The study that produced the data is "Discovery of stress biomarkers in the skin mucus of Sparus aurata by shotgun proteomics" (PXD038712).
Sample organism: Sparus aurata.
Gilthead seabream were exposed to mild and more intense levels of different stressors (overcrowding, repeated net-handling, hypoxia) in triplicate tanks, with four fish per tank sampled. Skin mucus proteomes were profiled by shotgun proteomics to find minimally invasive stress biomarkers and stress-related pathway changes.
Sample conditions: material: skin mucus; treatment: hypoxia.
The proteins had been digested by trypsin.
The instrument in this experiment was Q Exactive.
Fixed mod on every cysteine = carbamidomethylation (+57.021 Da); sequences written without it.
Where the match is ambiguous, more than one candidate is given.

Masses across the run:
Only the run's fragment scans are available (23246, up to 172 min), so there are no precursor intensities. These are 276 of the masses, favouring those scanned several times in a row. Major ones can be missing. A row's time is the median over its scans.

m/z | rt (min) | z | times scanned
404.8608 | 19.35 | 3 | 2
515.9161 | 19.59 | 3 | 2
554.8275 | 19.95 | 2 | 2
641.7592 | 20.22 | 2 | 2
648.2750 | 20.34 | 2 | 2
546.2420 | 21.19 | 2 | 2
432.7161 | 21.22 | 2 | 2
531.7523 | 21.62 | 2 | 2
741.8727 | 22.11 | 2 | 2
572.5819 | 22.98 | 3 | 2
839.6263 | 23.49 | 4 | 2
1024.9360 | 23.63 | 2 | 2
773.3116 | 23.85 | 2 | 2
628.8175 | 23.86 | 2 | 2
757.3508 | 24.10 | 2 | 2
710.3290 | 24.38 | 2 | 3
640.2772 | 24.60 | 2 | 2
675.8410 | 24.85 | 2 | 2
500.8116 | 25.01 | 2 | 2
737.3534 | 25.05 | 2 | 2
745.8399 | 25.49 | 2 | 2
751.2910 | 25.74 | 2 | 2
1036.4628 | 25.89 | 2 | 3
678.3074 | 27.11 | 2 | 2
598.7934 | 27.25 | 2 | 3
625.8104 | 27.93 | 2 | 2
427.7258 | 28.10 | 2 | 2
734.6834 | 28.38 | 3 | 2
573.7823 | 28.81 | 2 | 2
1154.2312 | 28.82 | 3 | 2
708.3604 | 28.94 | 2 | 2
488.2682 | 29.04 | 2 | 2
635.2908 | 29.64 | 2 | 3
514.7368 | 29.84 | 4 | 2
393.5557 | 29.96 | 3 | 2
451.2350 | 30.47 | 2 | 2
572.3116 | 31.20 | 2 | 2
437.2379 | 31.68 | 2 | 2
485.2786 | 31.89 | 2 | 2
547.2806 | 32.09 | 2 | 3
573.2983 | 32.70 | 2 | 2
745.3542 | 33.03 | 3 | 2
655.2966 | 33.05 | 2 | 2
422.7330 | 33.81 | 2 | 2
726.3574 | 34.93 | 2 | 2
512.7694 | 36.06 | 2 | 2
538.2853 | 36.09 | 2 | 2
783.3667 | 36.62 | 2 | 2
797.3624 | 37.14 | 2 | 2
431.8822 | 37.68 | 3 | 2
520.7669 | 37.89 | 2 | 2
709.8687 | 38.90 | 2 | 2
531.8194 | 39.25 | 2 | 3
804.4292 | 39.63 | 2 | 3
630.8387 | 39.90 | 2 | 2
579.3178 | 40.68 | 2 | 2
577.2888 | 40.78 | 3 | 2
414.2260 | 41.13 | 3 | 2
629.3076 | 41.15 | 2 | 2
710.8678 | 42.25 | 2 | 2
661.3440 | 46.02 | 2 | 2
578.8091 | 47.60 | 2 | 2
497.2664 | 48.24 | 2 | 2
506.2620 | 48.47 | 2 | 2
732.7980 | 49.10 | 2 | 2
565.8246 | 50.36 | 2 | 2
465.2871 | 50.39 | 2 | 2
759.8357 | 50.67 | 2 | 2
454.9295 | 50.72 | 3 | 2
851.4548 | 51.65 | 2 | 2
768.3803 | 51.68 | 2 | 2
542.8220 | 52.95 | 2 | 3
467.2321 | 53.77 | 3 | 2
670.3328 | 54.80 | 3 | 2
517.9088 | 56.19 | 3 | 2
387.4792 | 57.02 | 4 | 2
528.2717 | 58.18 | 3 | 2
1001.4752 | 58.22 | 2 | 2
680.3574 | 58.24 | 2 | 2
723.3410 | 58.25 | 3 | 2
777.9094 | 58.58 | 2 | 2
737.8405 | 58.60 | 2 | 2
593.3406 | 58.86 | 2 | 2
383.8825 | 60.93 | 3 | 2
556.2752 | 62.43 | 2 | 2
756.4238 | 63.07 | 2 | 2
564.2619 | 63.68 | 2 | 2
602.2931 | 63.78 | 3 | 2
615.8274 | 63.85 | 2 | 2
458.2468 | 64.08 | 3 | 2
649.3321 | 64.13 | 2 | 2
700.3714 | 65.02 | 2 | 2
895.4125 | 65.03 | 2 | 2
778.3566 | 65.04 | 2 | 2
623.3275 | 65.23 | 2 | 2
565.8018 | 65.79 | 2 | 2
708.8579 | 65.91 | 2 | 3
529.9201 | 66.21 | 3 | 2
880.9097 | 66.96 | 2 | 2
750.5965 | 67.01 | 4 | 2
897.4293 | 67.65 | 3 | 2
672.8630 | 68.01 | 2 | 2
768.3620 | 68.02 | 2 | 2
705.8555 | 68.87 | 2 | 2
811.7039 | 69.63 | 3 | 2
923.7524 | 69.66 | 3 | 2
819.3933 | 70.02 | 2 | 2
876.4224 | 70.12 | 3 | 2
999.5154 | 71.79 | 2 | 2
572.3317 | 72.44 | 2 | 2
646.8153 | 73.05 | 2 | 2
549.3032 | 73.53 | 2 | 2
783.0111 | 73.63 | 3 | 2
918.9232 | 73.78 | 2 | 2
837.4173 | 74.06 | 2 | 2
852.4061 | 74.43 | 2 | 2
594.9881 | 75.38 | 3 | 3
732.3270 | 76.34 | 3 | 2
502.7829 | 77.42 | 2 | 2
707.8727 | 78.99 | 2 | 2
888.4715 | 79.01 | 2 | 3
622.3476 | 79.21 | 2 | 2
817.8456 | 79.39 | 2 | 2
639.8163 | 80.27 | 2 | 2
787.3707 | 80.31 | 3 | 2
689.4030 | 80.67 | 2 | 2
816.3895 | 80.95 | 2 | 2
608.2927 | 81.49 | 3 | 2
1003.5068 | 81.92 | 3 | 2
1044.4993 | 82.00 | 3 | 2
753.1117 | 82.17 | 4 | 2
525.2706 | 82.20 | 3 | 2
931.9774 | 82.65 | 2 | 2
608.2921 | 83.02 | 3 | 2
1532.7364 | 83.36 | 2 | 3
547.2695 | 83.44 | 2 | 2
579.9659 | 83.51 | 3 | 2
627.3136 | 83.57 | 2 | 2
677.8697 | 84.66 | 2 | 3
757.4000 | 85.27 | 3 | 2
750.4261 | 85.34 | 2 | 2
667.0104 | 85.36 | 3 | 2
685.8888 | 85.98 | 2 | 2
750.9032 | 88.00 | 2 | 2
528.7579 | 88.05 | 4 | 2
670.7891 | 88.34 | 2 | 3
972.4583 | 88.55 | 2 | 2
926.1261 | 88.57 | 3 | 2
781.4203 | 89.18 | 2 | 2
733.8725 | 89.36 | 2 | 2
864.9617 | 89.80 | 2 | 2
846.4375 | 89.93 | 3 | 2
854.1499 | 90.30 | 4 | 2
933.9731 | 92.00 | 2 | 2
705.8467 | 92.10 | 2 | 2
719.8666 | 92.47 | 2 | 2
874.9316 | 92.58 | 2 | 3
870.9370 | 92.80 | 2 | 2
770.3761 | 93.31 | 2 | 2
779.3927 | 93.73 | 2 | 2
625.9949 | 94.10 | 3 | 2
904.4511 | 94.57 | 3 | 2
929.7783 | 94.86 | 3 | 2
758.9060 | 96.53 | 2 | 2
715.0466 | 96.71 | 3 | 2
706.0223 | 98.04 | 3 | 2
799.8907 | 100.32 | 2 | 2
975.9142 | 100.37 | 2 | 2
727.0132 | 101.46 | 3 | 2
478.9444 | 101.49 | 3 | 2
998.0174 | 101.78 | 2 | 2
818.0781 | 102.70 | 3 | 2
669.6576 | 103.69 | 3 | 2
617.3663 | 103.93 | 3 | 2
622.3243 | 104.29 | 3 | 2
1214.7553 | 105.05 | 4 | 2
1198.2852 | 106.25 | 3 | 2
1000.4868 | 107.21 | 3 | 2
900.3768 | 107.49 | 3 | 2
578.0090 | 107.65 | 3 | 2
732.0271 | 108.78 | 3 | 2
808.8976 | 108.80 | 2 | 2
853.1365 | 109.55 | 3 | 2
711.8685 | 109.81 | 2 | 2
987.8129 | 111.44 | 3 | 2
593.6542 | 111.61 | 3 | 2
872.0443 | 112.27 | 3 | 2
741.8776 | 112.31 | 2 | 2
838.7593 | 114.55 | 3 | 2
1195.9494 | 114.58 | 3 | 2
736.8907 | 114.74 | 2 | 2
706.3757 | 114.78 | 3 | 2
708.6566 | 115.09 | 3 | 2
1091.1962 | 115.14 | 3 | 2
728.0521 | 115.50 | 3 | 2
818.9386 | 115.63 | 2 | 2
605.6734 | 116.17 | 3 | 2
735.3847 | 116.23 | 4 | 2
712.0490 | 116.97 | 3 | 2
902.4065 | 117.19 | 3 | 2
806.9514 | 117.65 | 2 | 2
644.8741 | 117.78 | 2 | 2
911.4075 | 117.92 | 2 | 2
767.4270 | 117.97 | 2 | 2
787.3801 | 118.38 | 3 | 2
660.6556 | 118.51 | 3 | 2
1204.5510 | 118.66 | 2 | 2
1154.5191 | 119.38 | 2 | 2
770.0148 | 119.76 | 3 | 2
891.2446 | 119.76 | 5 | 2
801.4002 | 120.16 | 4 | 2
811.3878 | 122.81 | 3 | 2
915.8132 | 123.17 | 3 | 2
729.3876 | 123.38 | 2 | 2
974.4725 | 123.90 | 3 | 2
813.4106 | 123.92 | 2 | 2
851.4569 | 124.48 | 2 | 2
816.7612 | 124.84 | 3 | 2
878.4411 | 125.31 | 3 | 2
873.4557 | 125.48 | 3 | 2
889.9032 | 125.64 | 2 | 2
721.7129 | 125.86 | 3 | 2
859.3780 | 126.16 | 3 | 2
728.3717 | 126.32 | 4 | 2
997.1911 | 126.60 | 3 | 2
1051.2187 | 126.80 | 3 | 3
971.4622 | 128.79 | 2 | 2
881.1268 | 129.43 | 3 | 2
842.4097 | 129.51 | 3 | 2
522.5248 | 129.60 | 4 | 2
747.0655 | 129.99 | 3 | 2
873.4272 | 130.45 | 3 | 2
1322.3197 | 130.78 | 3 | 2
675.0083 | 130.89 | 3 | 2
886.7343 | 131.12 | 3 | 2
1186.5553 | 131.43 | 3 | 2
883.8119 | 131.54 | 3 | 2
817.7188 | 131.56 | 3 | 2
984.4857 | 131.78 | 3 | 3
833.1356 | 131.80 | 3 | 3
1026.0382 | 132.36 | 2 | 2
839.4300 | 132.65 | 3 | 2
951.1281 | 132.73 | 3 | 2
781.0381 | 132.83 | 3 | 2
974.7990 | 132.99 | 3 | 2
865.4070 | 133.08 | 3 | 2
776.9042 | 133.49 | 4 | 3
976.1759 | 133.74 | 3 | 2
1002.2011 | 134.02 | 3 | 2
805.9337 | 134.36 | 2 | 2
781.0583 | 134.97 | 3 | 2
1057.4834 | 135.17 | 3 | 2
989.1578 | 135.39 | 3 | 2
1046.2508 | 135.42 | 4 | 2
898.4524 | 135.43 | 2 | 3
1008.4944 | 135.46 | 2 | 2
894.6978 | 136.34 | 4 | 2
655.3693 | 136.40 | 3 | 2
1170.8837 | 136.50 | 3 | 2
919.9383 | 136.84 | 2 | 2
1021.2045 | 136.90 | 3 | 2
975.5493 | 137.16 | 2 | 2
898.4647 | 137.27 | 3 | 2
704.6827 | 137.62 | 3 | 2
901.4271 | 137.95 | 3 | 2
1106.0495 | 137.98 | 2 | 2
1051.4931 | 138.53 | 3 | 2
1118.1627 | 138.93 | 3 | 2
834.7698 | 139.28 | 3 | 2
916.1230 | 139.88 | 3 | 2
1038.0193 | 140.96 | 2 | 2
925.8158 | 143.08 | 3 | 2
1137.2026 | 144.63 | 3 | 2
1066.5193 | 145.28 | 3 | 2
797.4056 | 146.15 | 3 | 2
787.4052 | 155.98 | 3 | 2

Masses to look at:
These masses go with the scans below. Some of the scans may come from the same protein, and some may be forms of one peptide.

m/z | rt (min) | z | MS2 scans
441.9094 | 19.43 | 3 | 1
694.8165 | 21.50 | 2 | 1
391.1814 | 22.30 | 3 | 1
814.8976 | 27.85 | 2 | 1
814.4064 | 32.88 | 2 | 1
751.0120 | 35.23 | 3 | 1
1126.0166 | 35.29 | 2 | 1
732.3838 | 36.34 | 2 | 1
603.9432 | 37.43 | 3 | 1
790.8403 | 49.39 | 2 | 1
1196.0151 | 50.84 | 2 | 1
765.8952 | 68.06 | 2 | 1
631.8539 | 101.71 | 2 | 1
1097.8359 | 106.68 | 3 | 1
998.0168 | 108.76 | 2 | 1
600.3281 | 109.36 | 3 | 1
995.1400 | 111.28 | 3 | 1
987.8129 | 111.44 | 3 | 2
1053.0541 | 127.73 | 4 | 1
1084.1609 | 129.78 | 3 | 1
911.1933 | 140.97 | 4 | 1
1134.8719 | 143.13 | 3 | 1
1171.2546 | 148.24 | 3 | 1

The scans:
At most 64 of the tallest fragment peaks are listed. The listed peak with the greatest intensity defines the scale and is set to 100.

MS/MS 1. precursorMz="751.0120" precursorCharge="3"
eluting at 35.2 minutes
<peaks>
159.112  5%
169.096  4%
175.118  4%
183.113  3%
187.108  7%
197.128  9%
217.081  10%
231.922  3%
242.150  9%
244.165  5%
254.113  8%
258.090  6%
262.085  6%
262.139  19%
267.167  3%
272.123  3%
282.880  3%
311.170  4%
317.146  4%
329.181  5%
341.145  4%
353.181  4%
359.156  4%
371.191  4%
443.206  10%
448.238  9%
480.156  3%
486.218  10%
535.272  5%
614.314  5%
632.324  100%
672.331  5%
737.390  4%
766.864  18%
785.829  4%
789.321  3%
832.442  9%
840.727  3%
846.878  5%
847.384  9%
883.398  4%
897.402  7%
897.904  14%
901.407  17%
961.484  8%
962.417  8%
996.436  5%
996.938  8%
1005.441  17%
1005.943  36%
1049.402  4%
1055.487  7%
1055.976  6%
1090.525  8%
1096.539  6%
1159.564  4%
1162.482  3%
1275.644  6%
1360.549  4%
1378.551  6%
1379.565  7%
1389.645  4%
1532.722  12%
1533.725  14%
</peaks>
Candidates, best first:
1. AAVSETCPCGKEESIPSSVDK, 0.99
From: inorganic diphosphatase (PPA1, A0A671XX14)
Peak labels: {"159.112": "internal VS-CO", "169.096": "internal VS-H2O", "187.108": "internal VS", "217.081": "internal SE", "242.150": "b3", "254.113": "internal PSS-H2O", "258.090": "internal CP", "262.085": "internal TC", "262.139": "y2", "272.123": "internal PSS", "311.170": "b4-H2O", "329.181": "b4", "371.191": "internal PSSV", "443.206": "internal PCGK", "448.238": "y4", "486.218": "internal PSSVD", "535.272": "y5", "614.314": "y6-H2O", "632.324": "y6", "766.864": "y14 2+", "832.442": "y8", "846.878": "y15 2+", "847.384": "y15 2+ iso1", "897.402": "y16 2+", "897.904": "y16 2+ iso1", "961.484": "y9", "996.436": "y18-H2O 2+", "996.938": "y18-NH3 2+", "1005.441": "y18 2+", "1005.943": "y18 2+ iso1", "1090.525": "y10", "1275.644": "y12", "1532.722": "y14", "1533.725": "y14 iso1"}

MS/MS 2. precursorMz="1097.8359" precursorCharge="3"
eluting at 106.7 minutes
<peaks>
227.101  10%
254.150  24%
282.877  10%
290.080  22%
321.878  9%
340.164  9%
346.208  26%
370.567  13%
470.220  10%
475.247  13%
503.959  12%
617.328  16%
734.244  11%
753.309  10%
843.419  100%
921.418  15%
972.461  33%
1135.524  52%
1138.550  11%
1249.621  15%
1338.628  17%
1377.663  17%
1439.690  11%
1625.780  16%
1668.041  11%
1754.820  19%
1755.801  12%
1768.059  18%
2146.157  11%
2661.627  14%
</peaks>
Candidates, best first:
1. ASLFYSPTRDAETSVECEIYEPEAAEAQK, 0.90
From: Fetuin B (LOC115591718, A0A671VS13)
Peak labels: {"227.101": "internal EP", "254.150": "b3-H2O", "290.080": "internal EC", "346.208": "y3", "475.247": "y4", "617.328": "y6", "843.419": "y8", "972.461": "y9", "1135.524": "y10", "1138.550": "b10", "1338.628": "b12", "1377.663": "y12", "1439.690": "b13", "1625.780": "b15", "1754.820": "b16"}

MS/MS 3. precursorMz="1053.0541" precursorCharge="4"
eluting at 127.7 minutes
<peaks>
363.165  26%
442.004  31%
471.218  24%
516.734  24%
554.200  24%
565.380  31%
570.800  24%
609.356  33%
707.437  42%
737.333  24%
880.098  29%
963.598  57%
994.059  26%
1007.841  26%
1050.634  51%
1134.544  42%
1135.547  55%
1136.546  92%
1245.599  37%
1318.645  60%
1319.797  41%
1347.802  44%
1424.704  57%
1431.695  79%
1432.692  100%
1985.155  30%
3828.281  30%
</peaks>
Candidates, best first:
1. IRPVVPSTLSPSIPEPSQQLDTEELAPGDRVTYFINDK, 0.60
2. something unlisted, 0.40
From: Ubiquitin carboxyl-terminal hydrolase CYLD (cyldl, A0A671XIW4), if the peptide is right
Peak labels: {"565.380": "b5", "963.598": "b9", "1050.634": "b10", "1318.645": "y23 2+", "1319.797": "a13", "1347.802": "b13", "1424.704": "y12", "1431.695": "y25 2+"}

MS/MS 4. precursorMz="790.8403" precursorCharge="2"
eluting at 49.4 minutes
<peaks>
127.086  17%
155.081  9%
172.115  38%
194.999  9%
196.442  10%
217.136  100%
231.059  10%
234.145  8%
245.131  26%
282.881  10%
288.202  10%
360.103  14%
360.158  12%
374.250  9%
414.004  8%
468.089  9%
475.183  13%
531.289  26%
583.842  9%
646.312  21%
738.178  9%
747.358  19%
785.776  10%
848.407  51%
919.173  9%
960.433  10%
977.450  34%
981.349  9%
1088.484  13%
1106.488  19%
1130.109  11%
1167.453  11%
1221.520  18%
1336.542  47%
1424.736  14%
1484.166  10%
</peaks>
Candidates, best first:
1. MLDDEETTDNELR, 0.99
From: Programmed cell death 6-interacting protein (pdcd6ip, A0A671U1Q6)
Peak labels: {"217.136": "a2", "231.059": "internal DD", "245.131": "b2", "288.202": "y2", "360.103": "internal DDE", "360.158": "b3", "475.183": "b4", "531.289": "y4", "646.312": "y5", "747.358": "y6", "848.407": "y7", "960.433": "y8-NH3", "977.450": "y8", "1088.484": "y9-H2O", "1106.488": "y9", "1221.520": "y10", "1336.542": "y11"}

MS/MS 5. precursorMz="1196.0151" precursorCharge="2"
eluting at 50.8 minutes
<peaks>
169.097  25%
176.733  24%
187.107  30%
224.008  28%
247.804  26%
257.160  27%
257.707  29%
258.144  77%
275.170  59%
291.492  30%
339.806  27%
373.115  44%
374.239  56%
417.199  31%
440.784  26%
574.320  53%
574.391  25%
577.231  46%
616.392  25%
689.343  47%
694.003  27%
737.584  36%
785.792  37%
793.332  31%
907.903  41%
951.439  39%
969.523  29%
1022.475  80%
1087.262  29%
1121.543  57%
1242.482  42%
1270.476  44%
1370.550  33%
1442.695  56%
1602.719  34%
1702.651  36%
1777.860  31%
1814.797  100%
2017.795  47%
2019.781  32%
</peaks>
Candidates, best first:
1. VSETCPDCPSHVAFDN[Deamidated]AEVQK, 0.99
From: Fetuin B (LOC115591718, A0A671VS13)
Peak labels: {"169.097": "b2-H2O", "187.107": "b2", "257.160": "y2-H2O", "258.144": "y2-NH3", "275.170": "y2", "373.115": "internal CPD", "374.239": "y3", "417.199": "b4", "574.320": "y5", "577.231": "b5", "689.343": "y6", "907.903": "y16 2+", "951.439": "y8", "1022.475": "y9", "1121.543": "y10", "1242.482": "a11", "1270.476": "b11", "1442.695": "y13", "1602.719": "y14", "1814.797": "y16", "2017.795": "b18"}

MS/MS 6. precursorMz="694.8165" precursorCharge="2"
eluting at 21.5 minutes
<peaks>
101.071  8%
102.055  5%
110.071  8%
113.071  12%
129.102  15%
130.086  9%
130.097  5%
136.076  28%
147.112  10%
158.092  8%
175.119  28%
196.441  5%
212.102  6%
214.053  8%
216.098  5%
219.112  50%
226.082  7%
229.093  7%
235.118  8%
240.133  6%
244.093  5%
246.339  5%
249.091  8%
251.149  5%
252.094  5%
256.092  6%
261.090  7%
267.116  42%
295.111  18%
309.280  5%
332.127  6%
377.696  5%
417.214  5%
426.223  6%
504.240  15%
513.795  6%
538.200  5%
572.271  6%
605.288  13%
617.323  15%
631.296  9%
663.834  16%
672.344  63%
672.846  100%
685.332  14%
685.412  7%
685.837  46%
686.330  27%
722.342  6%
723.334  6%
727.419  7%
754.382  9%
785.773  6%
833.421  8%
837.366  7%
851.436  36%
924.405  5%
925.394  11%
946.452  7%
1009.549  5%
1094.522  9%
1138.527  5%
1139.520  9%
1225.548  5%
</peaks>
Candidates, best first:
1. YMENPHLNNEK, 0.99
From: Methyltransferase-like protein 27 (LOC115591624, A0A671UQD7)
Peak labels: {"102.055": "immonium E", "110.071": "immonium H", "129.102": "y1-H2O", "130.086": "y1-NH3", "136.076": "immonium Y", "147.112": "y1", "267.116": "a2", "295.111": "b2", "377.696": "y6 2+", "417.214": "y7-H2O 2+", "426.223": "y7 2+", "504.240": "y4", "538.200": "b4", "617.323": "y5", "754.382": "y6", "833.421": "y7-H2O", "851.436": "y7", "1094.522": "y9", "1225.548": "y10"}

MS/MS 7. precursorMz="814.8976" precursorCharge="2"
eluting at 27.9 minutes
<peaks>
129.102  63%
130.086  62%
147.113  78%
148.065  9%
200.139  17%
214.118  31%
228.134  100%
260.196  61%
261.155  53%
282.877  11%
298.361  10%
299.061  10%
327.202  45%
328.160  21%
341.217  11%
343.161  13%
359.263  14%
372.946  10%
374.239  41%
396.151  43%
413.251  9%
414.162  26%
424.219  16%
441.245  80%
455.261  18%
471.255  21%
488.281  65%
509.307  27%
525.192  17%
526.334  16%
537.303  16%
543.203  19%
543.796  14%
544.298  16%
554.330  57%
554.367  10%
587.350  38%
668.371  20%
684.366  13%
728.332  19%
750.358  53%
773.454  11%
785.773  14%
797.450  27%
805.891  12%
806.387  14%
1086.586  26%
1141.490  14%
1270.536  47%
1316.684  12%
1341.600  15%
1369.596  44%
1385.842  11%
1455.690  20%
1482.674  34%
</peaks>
Candidates, best first:
1. [Gln->pyro-Glu]-QSNTEANQREEVLK, 0.99
From: Programmed cell death 6-interacting protein (pdcd6ip, A0A671U1Q6)
Peak labels: {"129.102": "y1-H2O", "130.086": "y1-NH3", "147.113": "y1", "260.196": "y2", "359.263": "y3", "396.151": "b4-H2O", "414.162": "b4", "525.192": "b5-H2O", "543.203": "b5", "543.796": "y9 2+", "544.298": "y9 2+ iso1", "773.454": "y6", "805.891": "precursor-H2O 2+", "806.387": "precursor-NH3 2+", "1086.586": "y9", "1141.490": "b10", "1270.536": "b11", "1316.684": "y11", "1341.600": "a12", "1369.596": "b12", "1482.674": "b13"}

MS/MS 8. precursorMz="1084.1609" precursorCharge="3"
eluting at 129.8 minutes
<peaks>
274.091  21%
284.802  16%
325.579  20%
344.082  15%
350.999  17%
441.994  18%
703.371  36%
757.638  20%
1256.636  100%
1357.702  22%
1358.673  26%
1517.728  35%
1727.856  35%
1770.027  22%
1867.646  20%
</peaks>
Candidates, best first:
1. ENSWLQGGACMSTTPLCTPDVLESSGPTVR, 0.60
2. something unlisted, 0.40
From: Ribosomal protein S6 kinase (RPS6KA4, A0A671U4D1), if the peptide is right
Peak labels: {"703.371": "y7", "1256.636": "y12", "1357.702": "y13", "1517.728": "y14", "1727.856": "y16"}

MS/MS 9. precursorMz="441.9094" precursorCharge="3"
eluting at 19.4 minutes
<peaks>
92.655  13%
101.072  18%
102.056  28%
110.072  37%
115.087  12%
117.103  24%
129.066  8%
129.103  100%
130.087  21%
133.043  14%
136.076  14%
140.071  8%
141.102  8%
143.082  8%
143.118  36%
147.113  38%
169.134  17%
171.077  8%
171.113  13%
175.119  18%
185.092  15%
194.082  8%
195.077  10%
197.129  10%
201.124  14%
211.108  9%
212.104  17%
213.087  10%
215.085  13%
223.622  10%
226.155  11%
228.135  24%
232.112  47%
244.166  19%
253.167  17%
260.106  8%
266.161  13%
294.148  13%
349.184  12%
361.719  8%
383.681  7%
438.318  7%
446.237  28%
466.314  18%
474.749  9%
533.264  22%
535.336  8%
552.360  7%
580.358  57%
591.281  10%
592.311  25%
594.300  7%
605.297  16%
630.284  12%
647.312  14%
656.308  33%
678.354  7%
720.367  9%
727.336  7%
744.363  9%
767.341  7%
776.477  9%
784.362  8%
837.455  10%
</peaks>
Candidates, best first:
1. IRPVNPNSPSSR, 0.99
From: FMR1 autosomal homolog 2 (FXR2, A0A671XTU1)
Peak labels: {"175.119": "y1", "223.622": "y4 2+", "253.167": "b2-NH3", "349.184": "y3", "438.318": "a4", "446.237": "y4", "466.314": "b4", "533.264": "y5", "552.360": "a5", "580.358": "b5", "630.284": "y6-NH3", "647.312": "y6", "727.336": "y7-NH3", "744.363": "y7"}

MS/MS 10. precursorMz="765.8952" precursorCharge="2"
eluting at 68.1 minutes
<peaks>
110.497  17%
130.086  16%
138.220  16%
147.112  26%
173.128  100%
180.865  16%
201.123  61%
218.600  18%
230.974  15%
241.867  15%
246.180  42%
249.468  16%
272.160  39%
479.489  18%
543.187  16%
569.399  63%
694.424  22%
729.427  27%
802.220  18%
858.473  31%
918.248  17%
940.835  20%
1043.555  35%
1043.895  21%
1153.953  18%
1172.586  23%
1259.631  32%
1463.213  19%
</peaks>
Candidates, best first:
1. SLASENAECPLLVK, 0.99
From: Serine protease 59, putative (prss59, A0A671XAI2)
Peak labels: {"130.086": "y1-NH3", "147.112": "y1", "173.128": "a2", "201.123": "b2", "246.180": "y2", "272.160": "b3", "569.399": "y5", "729.427": "y6", "858.473": "y7", "1043.555": "y9", "1172.586": "y10", "1259.631": "y11"}

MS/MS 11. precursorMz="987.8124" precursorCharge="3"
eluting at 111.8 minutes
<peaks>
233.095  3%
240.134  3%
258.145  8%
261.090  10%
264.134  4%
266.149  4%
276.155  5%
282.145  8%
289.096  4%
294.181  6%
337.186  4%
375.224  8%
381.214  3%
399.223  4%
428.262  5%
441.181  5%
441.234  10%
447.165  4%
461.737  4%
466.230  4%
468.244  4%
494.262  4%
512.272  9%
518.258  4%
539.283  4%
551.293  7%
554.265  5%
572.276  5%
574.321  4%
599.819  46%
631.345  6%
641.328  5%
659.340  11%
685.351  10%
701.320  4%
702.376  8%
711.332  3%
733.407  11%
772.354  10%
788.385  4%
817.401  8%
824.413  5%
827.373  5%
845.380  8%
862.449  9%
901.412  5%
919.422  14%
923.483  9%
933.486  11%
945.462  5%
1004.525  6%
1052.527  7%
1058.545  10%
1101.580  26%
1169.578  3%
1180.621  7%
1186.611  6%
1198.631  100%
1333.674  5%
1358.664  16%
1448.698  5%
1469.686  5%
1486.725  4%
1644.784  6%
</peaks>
Candidates, best first:
1. MEPTIEAFPTTVSAQCPPAAEGTSLVEK, 0.99
From: Fetuin B (LOC115591718, A0A671VS13)
Peak labels: {"233.095": "a2", "240.134": "internal PAA", "258.145": "y2-H2O", "261.090": "b2", "266.149": "internal PPA", "276.155": "y2", "289.096": "internal QC", "337.186": "internal PPAA", "375.224": "y3", "399.223": "internal PTTV", "441.181": "b4-H2O", "441.234": "internal EPTI", "447.165": "internal SAQC", "466.230": "internal PPAAE", "512.272": "internal PTIEA", "551.293": "y11 2+", "554.265": "b5-H2O", "572.276": "b5", "599.819": "y12 2+", "659.340": "internal PTIEAF", "701.320": "b6", "733.407": "y7", "772.354": "b7", "862.449": "y8", "901.412": "b8-H2O", "919.422": "b8", "933.486": "y9", "1004.525": "y10", "1101.580": "y11", "1180.621": "y12-H2O", "1198.631": "y12", "1358.664": "y13", "1469.686": "y14-NH3", "1486.725": "y14", "1644.784": "y16"}

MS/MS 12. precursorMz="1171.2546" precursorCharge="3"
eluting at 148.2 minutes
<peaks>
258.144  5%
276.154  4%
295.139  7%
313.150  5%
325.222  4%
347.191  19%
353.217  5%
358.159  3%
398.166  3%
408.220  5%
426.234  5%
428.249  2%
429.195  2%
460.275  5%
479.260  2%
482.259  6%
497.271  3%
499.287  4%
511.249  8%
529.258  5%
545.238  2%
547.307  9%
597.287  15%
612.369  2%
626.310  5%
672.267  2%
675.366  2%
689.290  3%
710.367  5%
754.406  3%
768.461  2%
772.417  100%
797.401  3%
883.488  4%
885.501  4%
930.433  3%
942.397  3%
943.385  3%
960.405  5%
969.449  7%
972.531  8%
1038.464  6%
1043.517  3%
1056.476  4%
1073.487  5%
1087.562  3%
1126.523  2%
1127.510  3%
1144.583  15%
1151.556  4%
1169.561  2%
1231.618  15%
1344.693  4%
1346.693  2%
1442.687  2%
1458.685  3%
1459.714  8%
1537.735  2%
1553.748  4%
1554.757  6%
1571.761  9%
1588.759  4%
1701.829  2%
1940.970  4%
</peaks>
Candidates, best first:
1. EATNLCN[Deamidated]GVLASLNLPAALEDLSGDSIPQSIAEK, 0.95
From: Programmed cell death 6-interacting protein (pdcd6ip, A0A671U1Q6)
Peak labels: {"258.144": "y2-H2O", "276.154": "y2", "295.139": "internal PQS-H2O", "313.150": "internal PQS", "347.191": "y3", "353.217": "internal LPAA", "358.159": "internal LED", "398.166": "b4-H2O", "426.234": "internal SIPQ", "428.249": "internal SLNL", "429.195": "internal ALED", "460.275": "y4", "482.259": "internal PAALE", "497.271": "internal PQSIA", "511.249": "b5-H2O", "529.258": "b5", "547.307": "y5", "597.287": "internal PAALED", "626.310": "internal PQSIAE", "672.267": "b6-NH3", "675.366": "y6", "689.290": "b6", "754.406": "y7-H2O", "772.417": "y7", "885.501": "y8", "942.397": "b9-H2O", "943.385": "b9-NH3", "960.405": "b9", "972.531": "y9", "1073.487": "b10", "1087.562": "y10", "1126.523": "b11-H2O", "1127.510": "b11-NH3", "1144.583": "y11", "1231.618": "y12", "1344.693": "y13", "1442.687": "y14-NH3", "1458.685": "b14", "1459.714": "y14", "1553.748": "b15-H2O", "1554.757": "b15-H2O iso1", "1571.761": "b15", "1588.759": "y15", "1940.970": "y19"}

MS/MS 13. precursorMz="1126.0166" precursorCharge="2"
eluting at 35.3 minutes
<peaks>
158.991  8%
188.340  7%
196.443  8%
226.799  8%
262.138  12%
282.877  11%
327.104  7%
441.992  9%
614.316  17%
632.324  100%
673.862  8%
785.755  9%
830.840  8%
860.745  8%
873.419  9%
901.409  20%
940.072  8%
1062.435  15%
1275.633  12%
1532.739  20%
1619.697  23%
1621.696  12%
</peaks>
Same neutral mass as scan 1, in a different charge state and at about the same time. Shared peaks include that scan's y2, y6, y12 and y14.
Candidates, best first:
1. AAVSETCPCGKEESIPSSVDK, 0.60
2. something unlisted, 0.40
From: inorganic diphosphatase (PPA1, A0A671XX14), if the peptide is right
Peak labels: {"262.138": "y2", "614.316": "y6-H2O", "632.324": "y6", "1275.633": "y12", "1532.739": "y14", "1619.697": "b15"}

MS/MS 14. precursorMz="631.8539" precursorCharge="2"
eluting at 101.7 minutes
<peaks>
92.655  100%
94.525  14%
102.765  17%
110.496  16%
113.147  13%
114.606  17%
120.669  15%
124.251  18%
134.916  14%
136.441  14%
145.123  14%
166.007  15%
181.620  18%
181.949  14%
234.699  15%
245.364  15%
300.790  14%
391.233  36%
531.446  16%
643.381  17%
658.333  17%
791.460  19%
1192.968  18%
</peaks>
Candidates, best first:
1. TEQLSISIPFK, 0.60
2. something unlisted, 0.40
From: Speckle targeted PIP5K1A-regulated poly(A) polymerase (tut1, A0A671VEW4), if the peptide is right
Peak labels: {"391.233": "y3", "791.460": "y7"}

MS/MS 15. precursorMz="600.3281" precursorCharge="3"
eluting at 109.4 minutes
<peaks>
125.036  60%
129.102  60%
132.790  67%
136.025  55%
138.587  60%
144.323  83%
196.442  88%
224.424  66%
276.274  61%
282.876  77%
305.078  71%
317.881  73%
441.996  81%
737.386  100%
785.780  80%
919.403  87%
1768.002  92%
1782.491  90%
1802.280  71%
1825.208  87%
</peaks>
Candidates, best first: unknown

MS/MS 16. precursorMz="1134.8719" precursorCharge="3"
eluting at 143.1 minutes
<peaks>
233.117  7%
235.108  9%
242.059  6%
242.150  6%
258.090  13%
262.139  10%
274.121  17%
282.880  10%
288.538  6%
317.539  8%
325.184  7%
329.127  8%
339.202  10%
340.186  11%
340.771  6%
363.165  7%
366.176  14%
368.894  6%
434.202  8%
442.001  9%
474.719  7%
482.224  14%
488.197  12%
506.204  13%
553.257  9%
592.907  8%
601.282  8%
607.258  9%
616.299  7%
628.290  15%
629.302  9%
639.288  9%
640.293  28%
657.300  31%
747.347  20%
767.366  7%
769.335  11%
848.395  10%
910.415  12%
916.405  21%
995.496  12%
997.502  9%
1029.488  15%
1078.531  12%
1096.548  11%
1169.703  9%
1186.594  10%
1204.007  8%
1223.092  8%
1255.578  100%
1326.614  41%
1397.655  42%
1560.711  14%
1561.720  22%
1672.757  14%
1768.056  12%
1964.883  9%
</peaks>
Candidates, best first:
1. LCPAGSAPLQTPCFTLQYAAPELFESAGYDK, 0.99
From: Ribosomal protein S6 kinase (RPS6KA4, A0A671U4D1)
Peak labels: {"235.108": "internal YA", "242.150": "internal LQ", "258.090": "internal CP", "262.139": "y2", "274.121": "b2", "329.127": "internal CPA", "339.202": "internal PLQ", "340.186": "internal PEL", "363.165": "internal QYA", "434.202": "internal QYAA", "482.224": "y4", "506.204": "internal TPCF", "553.257": "y5", "616.299": "internal PELFE", "628.290": "y11 2+", "629.302": "a7", "639.288": "b7-H2O", "640.293": "y6", "657.300": "b7", "747.347": "internal PCFTLQ", "769.335": "y7", "916.405": "y8", "995.496": "b10", "1029.488": "y9", "1078.531": "b11-H2O", "1096.548": "b11", "1255.578": "y11", "1326.614": "y12", "1397.655": "y13", "1560.711": "y14", "1561.720": "y14 iso1"}

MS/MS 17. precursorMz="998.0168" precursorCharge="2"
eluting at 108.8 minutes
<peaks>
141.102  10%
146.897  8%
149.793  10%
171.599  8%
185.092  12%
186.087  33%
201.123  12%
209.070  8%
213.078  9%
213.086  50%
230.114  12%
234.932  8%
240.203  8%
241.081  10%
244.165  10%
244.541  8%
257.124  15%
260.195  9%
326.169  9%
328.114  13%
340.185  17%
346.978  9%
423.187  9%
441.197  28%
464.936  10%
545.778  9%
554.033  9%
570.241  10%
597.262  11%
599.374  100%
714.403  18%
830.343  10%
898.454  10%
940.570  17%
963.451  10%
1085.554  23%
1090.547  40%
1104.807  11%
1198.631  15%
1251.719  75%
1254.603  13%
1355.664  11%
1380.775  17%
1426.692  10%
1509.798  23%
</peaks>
Candidates, best first:
1. GQATQEEPDVIIDPEILK, 0.99
From: Diacylglycerol kinase (DGKA, A0A671VIG8)
Peak labels: {"185.092": "internal PD-CO", "186.087": "b2", "213.086": "internal PD", "230.114": "internal TQ", "257.124": "b3", "260.195": "y2", "326.169": "internal IDP", "340.185": "internal PEI", "441.197": "internal EPDV", "597.262": "b6-H2O", "599.374": "y5", "714.403": "y6", "940.570": "y8", "1251.719": "y11", "1509.798": "y13"}

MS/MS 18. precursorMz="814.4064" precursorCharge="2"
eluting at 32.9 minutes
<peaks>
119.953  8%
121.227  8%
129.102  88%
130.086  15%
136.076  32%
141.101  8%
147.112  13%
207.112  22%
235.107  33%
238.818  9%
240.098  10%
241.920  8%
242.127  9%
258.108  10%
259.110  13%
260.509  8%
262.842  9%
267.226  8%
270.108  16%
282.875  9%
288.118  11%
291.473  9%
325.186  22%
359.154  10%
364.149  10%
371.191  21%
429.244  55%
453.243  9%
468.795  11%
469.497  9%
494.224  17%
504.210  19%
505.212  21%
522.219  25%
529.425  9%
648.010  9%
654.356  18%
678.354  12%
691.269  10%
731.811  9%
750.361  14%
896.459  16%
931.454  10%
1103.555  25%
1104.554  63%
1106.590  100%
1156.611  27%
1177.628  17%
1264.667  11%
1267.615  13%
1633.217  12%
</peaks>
Candidates, best first:
1. YAESAPLNQGPAPANK, 0.99
From: Catenin delta 1 (CTNND1, A0A671UYA2)
Peak labels: {"129.102": "y1-H2O", "130.086": "y1-NH3", "136.076": "immonium Y", "147.112": "y1", "207.112": "a2", "235.107": "b2", "270.108": "internal AES-H2O", "288.118": "internal AES", "325.186": "internal PLN", "359.154": "internal AESA", "364.149": "b3", "429.244": "y4", "453.243": "internal PLNQ", "494.224": "a5", "504.210": "b5-H2O", "522.219": "b5", "654.356": "y7", "896.459": "y9", "1106.590": "y11", "1177.628": "y12", "1264.667": "y13"}

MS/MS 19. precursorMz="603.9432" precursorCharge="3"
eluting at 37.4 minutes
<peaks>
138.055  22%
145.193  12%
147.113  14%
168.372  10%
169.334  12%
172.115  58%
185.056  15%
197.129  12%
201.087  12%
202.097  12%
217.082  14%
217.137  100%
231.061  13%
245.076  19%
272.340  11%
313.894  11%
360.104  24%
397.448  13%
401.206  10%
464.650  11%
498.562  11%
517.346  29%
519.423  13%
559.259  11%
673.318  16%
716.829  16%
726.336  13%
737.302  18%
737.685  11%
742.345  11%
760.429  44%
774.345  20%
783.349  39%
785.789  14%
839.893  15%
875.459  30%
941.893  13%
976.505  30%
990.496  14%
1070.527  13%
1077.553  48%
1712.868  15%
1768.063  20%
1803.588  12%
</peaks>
Relative to scan 4, this peptide measures about 229.14 Da heavier. Shifted by that mass: scan 4's y2 to 517.346 (y4 here), y4 to 760.429 (y6 here), y5 to 875.459 (y7 here), y6 to 976.505 (y8 here), y7 to 1077.553 (y9 here).
Candidates, best first:
1. MLDDEETTDNELRTK, 0.99
From: Programmed cell death 6-interacting protein (pdcd6ip, A0A671U1Q6)
Peak labels: {"147.113": "y1", "217.082": "internal TD", "217.137": "a2", "231.061": "internal DD", "245.076": "internal DE", "360.104": "internal DDE", "517.346": "y4", "716.829": "y12-H2O 2+", "760.429": "y6", "774.345": "y13-H2O 2+", "783.349": "y13 2+", "839.893": "y14 2+", "875.459": "y7", "976.505": "y8", "1077.553": "y9"}

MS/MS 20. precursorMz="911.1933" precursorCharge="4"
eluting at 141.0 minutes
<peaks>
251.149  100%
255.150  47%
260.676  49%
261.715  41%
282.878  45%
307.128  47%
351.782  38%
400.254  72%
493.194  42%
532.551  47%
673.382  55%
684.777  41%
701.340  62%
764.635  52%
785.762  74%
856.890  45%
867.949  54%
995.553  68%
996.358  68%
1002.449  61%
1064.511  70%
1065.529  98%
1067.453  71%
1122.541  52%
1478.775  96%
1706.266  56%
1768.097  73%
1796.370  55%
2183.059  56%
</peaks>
Candidates, best first:
1. HLYTLDSGDTINALCFSPNRYWLCAATGPSIK, 0.60
2. something unlisted, 0.40
From: Small ribosomal subunit protein RACK1 (RACK1, A0A671VDH3), if the peptide is right
Peak labels: {"251.149": "b2", "673.382": "y7", "701.340": "b13 2+", "1002.449": "b9", "1064.511": "y18 2+"}

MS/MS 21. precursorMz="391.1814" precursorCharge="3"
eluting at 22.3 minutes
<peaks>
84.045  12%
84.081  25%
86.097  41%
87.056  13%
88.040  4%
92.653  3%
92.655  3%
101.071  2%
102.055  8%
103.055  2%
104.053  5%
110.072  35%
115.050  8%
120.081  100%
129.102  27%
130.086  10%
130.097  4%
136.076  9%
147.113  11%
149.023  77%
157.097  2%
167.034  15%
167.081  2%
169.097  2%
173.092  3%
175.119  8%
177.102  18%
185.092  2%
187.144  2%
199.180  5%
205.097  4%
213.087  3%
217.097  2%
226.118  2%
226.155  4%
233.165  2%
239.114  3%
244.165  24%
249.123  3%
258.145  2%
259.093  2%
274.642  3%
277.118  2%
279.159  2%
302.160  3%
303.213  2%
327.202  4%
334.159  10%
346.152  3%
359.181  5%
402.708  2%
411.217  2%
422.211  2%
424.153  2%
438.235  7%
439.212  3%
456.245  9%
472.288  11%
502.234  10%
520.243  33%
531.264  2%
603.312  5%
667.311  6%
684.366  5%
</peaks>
Candidates, best first:
1. HMGLHDYGNK, 0.90
From: Isocitrate dehydrogenase [NAD] subunit, mitochondrial (IDH3A, A0A671UN86)
Peak labels: {"84.081": "immonium K-NH3", "86.097": "immonium L/I", "87.056": "immonium N", "88.040": "immonium D", "104.053": "immonium M", "110.072": "immonium H", "129.102": "y1-H2O", "130.086": "y1-NH3", "136.076": "immonium Y", "147.113": "y1", "346.152": "b6 2+", "411.217": "a4", "439.212": "b4"}

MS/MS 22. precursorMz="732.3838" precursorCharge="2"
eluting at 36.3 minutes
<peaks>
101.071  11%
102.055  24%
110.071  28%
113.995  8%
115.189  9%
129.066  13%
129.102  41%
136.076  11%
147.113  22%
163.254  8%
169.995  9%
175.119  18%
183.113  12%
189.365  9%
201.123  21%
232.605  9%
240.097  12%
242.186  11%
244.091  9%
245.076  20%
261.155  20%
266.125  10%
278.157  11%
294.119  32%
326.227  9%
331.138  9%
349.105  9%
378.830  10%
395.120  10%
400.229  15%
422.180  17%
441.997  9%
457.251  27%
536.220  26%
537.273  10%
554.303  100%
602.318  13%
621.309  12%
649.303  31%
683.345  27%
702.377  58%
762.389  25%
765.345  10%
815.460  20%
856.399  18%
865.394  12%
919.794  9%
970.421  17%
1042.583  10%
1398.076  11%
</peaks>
Candidates, best first: unknown
Several fragments fit a peptide of similar m/z: IKEDYDTVEQDGDEPGPQR (3+), giving y1 175.119, b2 242.186, y3 400.229, y4 457.251, y5 554.303, y6 683.345, b7 865.394, y9 970.421

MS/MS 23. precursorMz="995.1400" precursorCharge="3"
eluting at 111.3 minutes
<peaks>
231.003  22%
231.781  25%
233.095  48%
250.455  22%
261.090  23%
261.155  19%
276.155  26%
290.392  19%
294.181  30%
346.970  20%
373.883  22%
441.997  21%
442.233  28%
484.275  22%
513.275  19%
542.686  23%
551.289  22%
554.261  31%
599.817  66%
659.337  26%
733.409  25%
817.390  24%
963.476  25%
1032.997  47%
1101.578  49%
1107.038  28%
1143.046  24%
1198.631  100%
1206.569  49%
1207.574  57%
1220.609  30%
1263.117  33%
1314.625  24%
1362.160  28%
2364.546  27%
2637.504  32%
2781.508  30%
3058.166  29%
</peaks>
Candidates, best first:
1. MEPTIEAFPTTVSAQCPPAAEGTSLVEK plus a sodium ion in place of a proton (+21.982 Da), site not determined, 0.40
2. something unlisted, 0.60
From: Fetuin B (LOC115591718, A0A671VS13), if the peptide is right
Peak labels: {"233.095": "a2", "261.090": "b2", "276.155": "y2", "551.289": "y11 2+", "554.261": "b5-H2O", "599.817": "y12 2+", "733.409": "y7", "1101.578": "y11", "1198.631": "y12", "1206.569": "y23 2+", "1263.117": "y24 2+", "1362.160": "y26 2+"}

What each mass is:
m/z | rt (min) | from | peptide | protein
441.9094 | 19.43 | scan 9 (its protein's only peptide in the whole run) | IRPVNPNSPSSR | FXR2 (rests on one peptide)
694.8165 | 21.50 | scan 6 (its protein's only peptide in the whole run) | YMENPHLNNEK | Methyltransferase-like protein 27 (A0A671UQD7) (rests on one peptide)
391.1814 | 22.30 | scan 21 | HMGLHDYGNK | IDH3A
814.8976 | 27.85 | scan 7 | [Gln->pyro-Glu]-QSNTEANQREEVLK | pdcd6ip
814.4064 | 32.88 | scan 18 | YAESAPLNQGPAPANK | CTNND1
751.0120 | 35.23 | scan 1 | AAVSETCPCGKEESIPSSVDK | PPA1
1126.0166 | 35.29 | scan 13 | AAVSETCPCGKEESIPSSVDK (uncertain) | PPA1, if the peptide is right
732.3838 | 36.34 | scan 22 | unknown | -
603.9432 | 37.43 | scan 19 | MLDDEETTDNELRTK | pdcd6ip
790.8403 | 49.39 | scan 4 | MLDDEETTDNELR | pdcd6ip
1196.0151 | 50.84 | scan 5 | VSETCPDCPSHVAFDN[Deamidated]AEVQK | Fetuin B (A0A671VS13)
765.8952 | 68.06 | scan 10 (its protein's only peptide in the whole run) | SLASENAECPLLVK | prss59 (rests on one peptide)
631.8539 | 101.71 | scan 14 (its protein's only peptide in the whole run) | TEQLSISIPFK (uncertain) | tut1, if the peptide is right (rests on one peptide)
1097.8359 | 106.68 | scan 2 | ASLFYSPTRDAETSVECEIYEPEAAEAQK | Fetuin B (A0A671VS13)
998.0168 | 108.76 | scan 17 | GQATQEEPDVIIDPEILK | DGKA
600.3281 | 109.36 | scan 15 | unknown | -
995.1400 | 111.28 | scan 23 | MEPTIEAFPTTVSAQCPPAAEGTSLVEK, carrying a sodium ion in place of a proton (+21.982 Da) at an undetermined site (only a guess) | Fetuin B (A0A671VS13), if the peptide is right
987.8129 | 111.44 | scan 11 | MEPTIEAFPTTVSAQCPPAAEGTSLVEK | Fetuin B (A0A671VS13)
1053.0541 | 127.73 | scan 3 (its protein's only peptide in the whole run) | IRPVVPSTLSPSIPEPSQQLDTEELAPGDRVTYFINDK (uncertain) | cyldl, if the peptide is right (rests on one peptide)
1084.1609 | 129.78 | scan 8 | ENSWLQGGACMSTTPLCTPDVLESSGPTVR (uncertain) | RPS6KA4, if the peptide is right
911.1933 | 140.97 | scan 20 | HLYTLDSGDTINALCFSPNRYWLCAATGPSIK (uncertain) | RACK1, if the peptide is right
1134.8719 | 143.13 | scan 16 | LCPAGSAPLQTPCFTLQYAAPELFESAGYDK | RPS6KA4
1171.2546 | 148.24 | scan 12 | EATNLCN[Deamidated]GVLASLNLPAALEDLSGDSIPQSIAEK | pdcd6ip

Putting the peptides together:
- Scans 2, 5 and 11: 3 peptides of Fetuin B (LOC115591718, A0A671VS13). These scans cover residues 228-248, 323-351 and 553-580 of its 592 residues. Scan 23 may belong here too.
- Scans 4, 7, 12 and 19: 4 peptides of Programmed cell death 6-interacting protein (pdcd6ip, A0A671U1Q6). These scans cover residues 386-419, 456-470 and 640-653 of its 935 residues.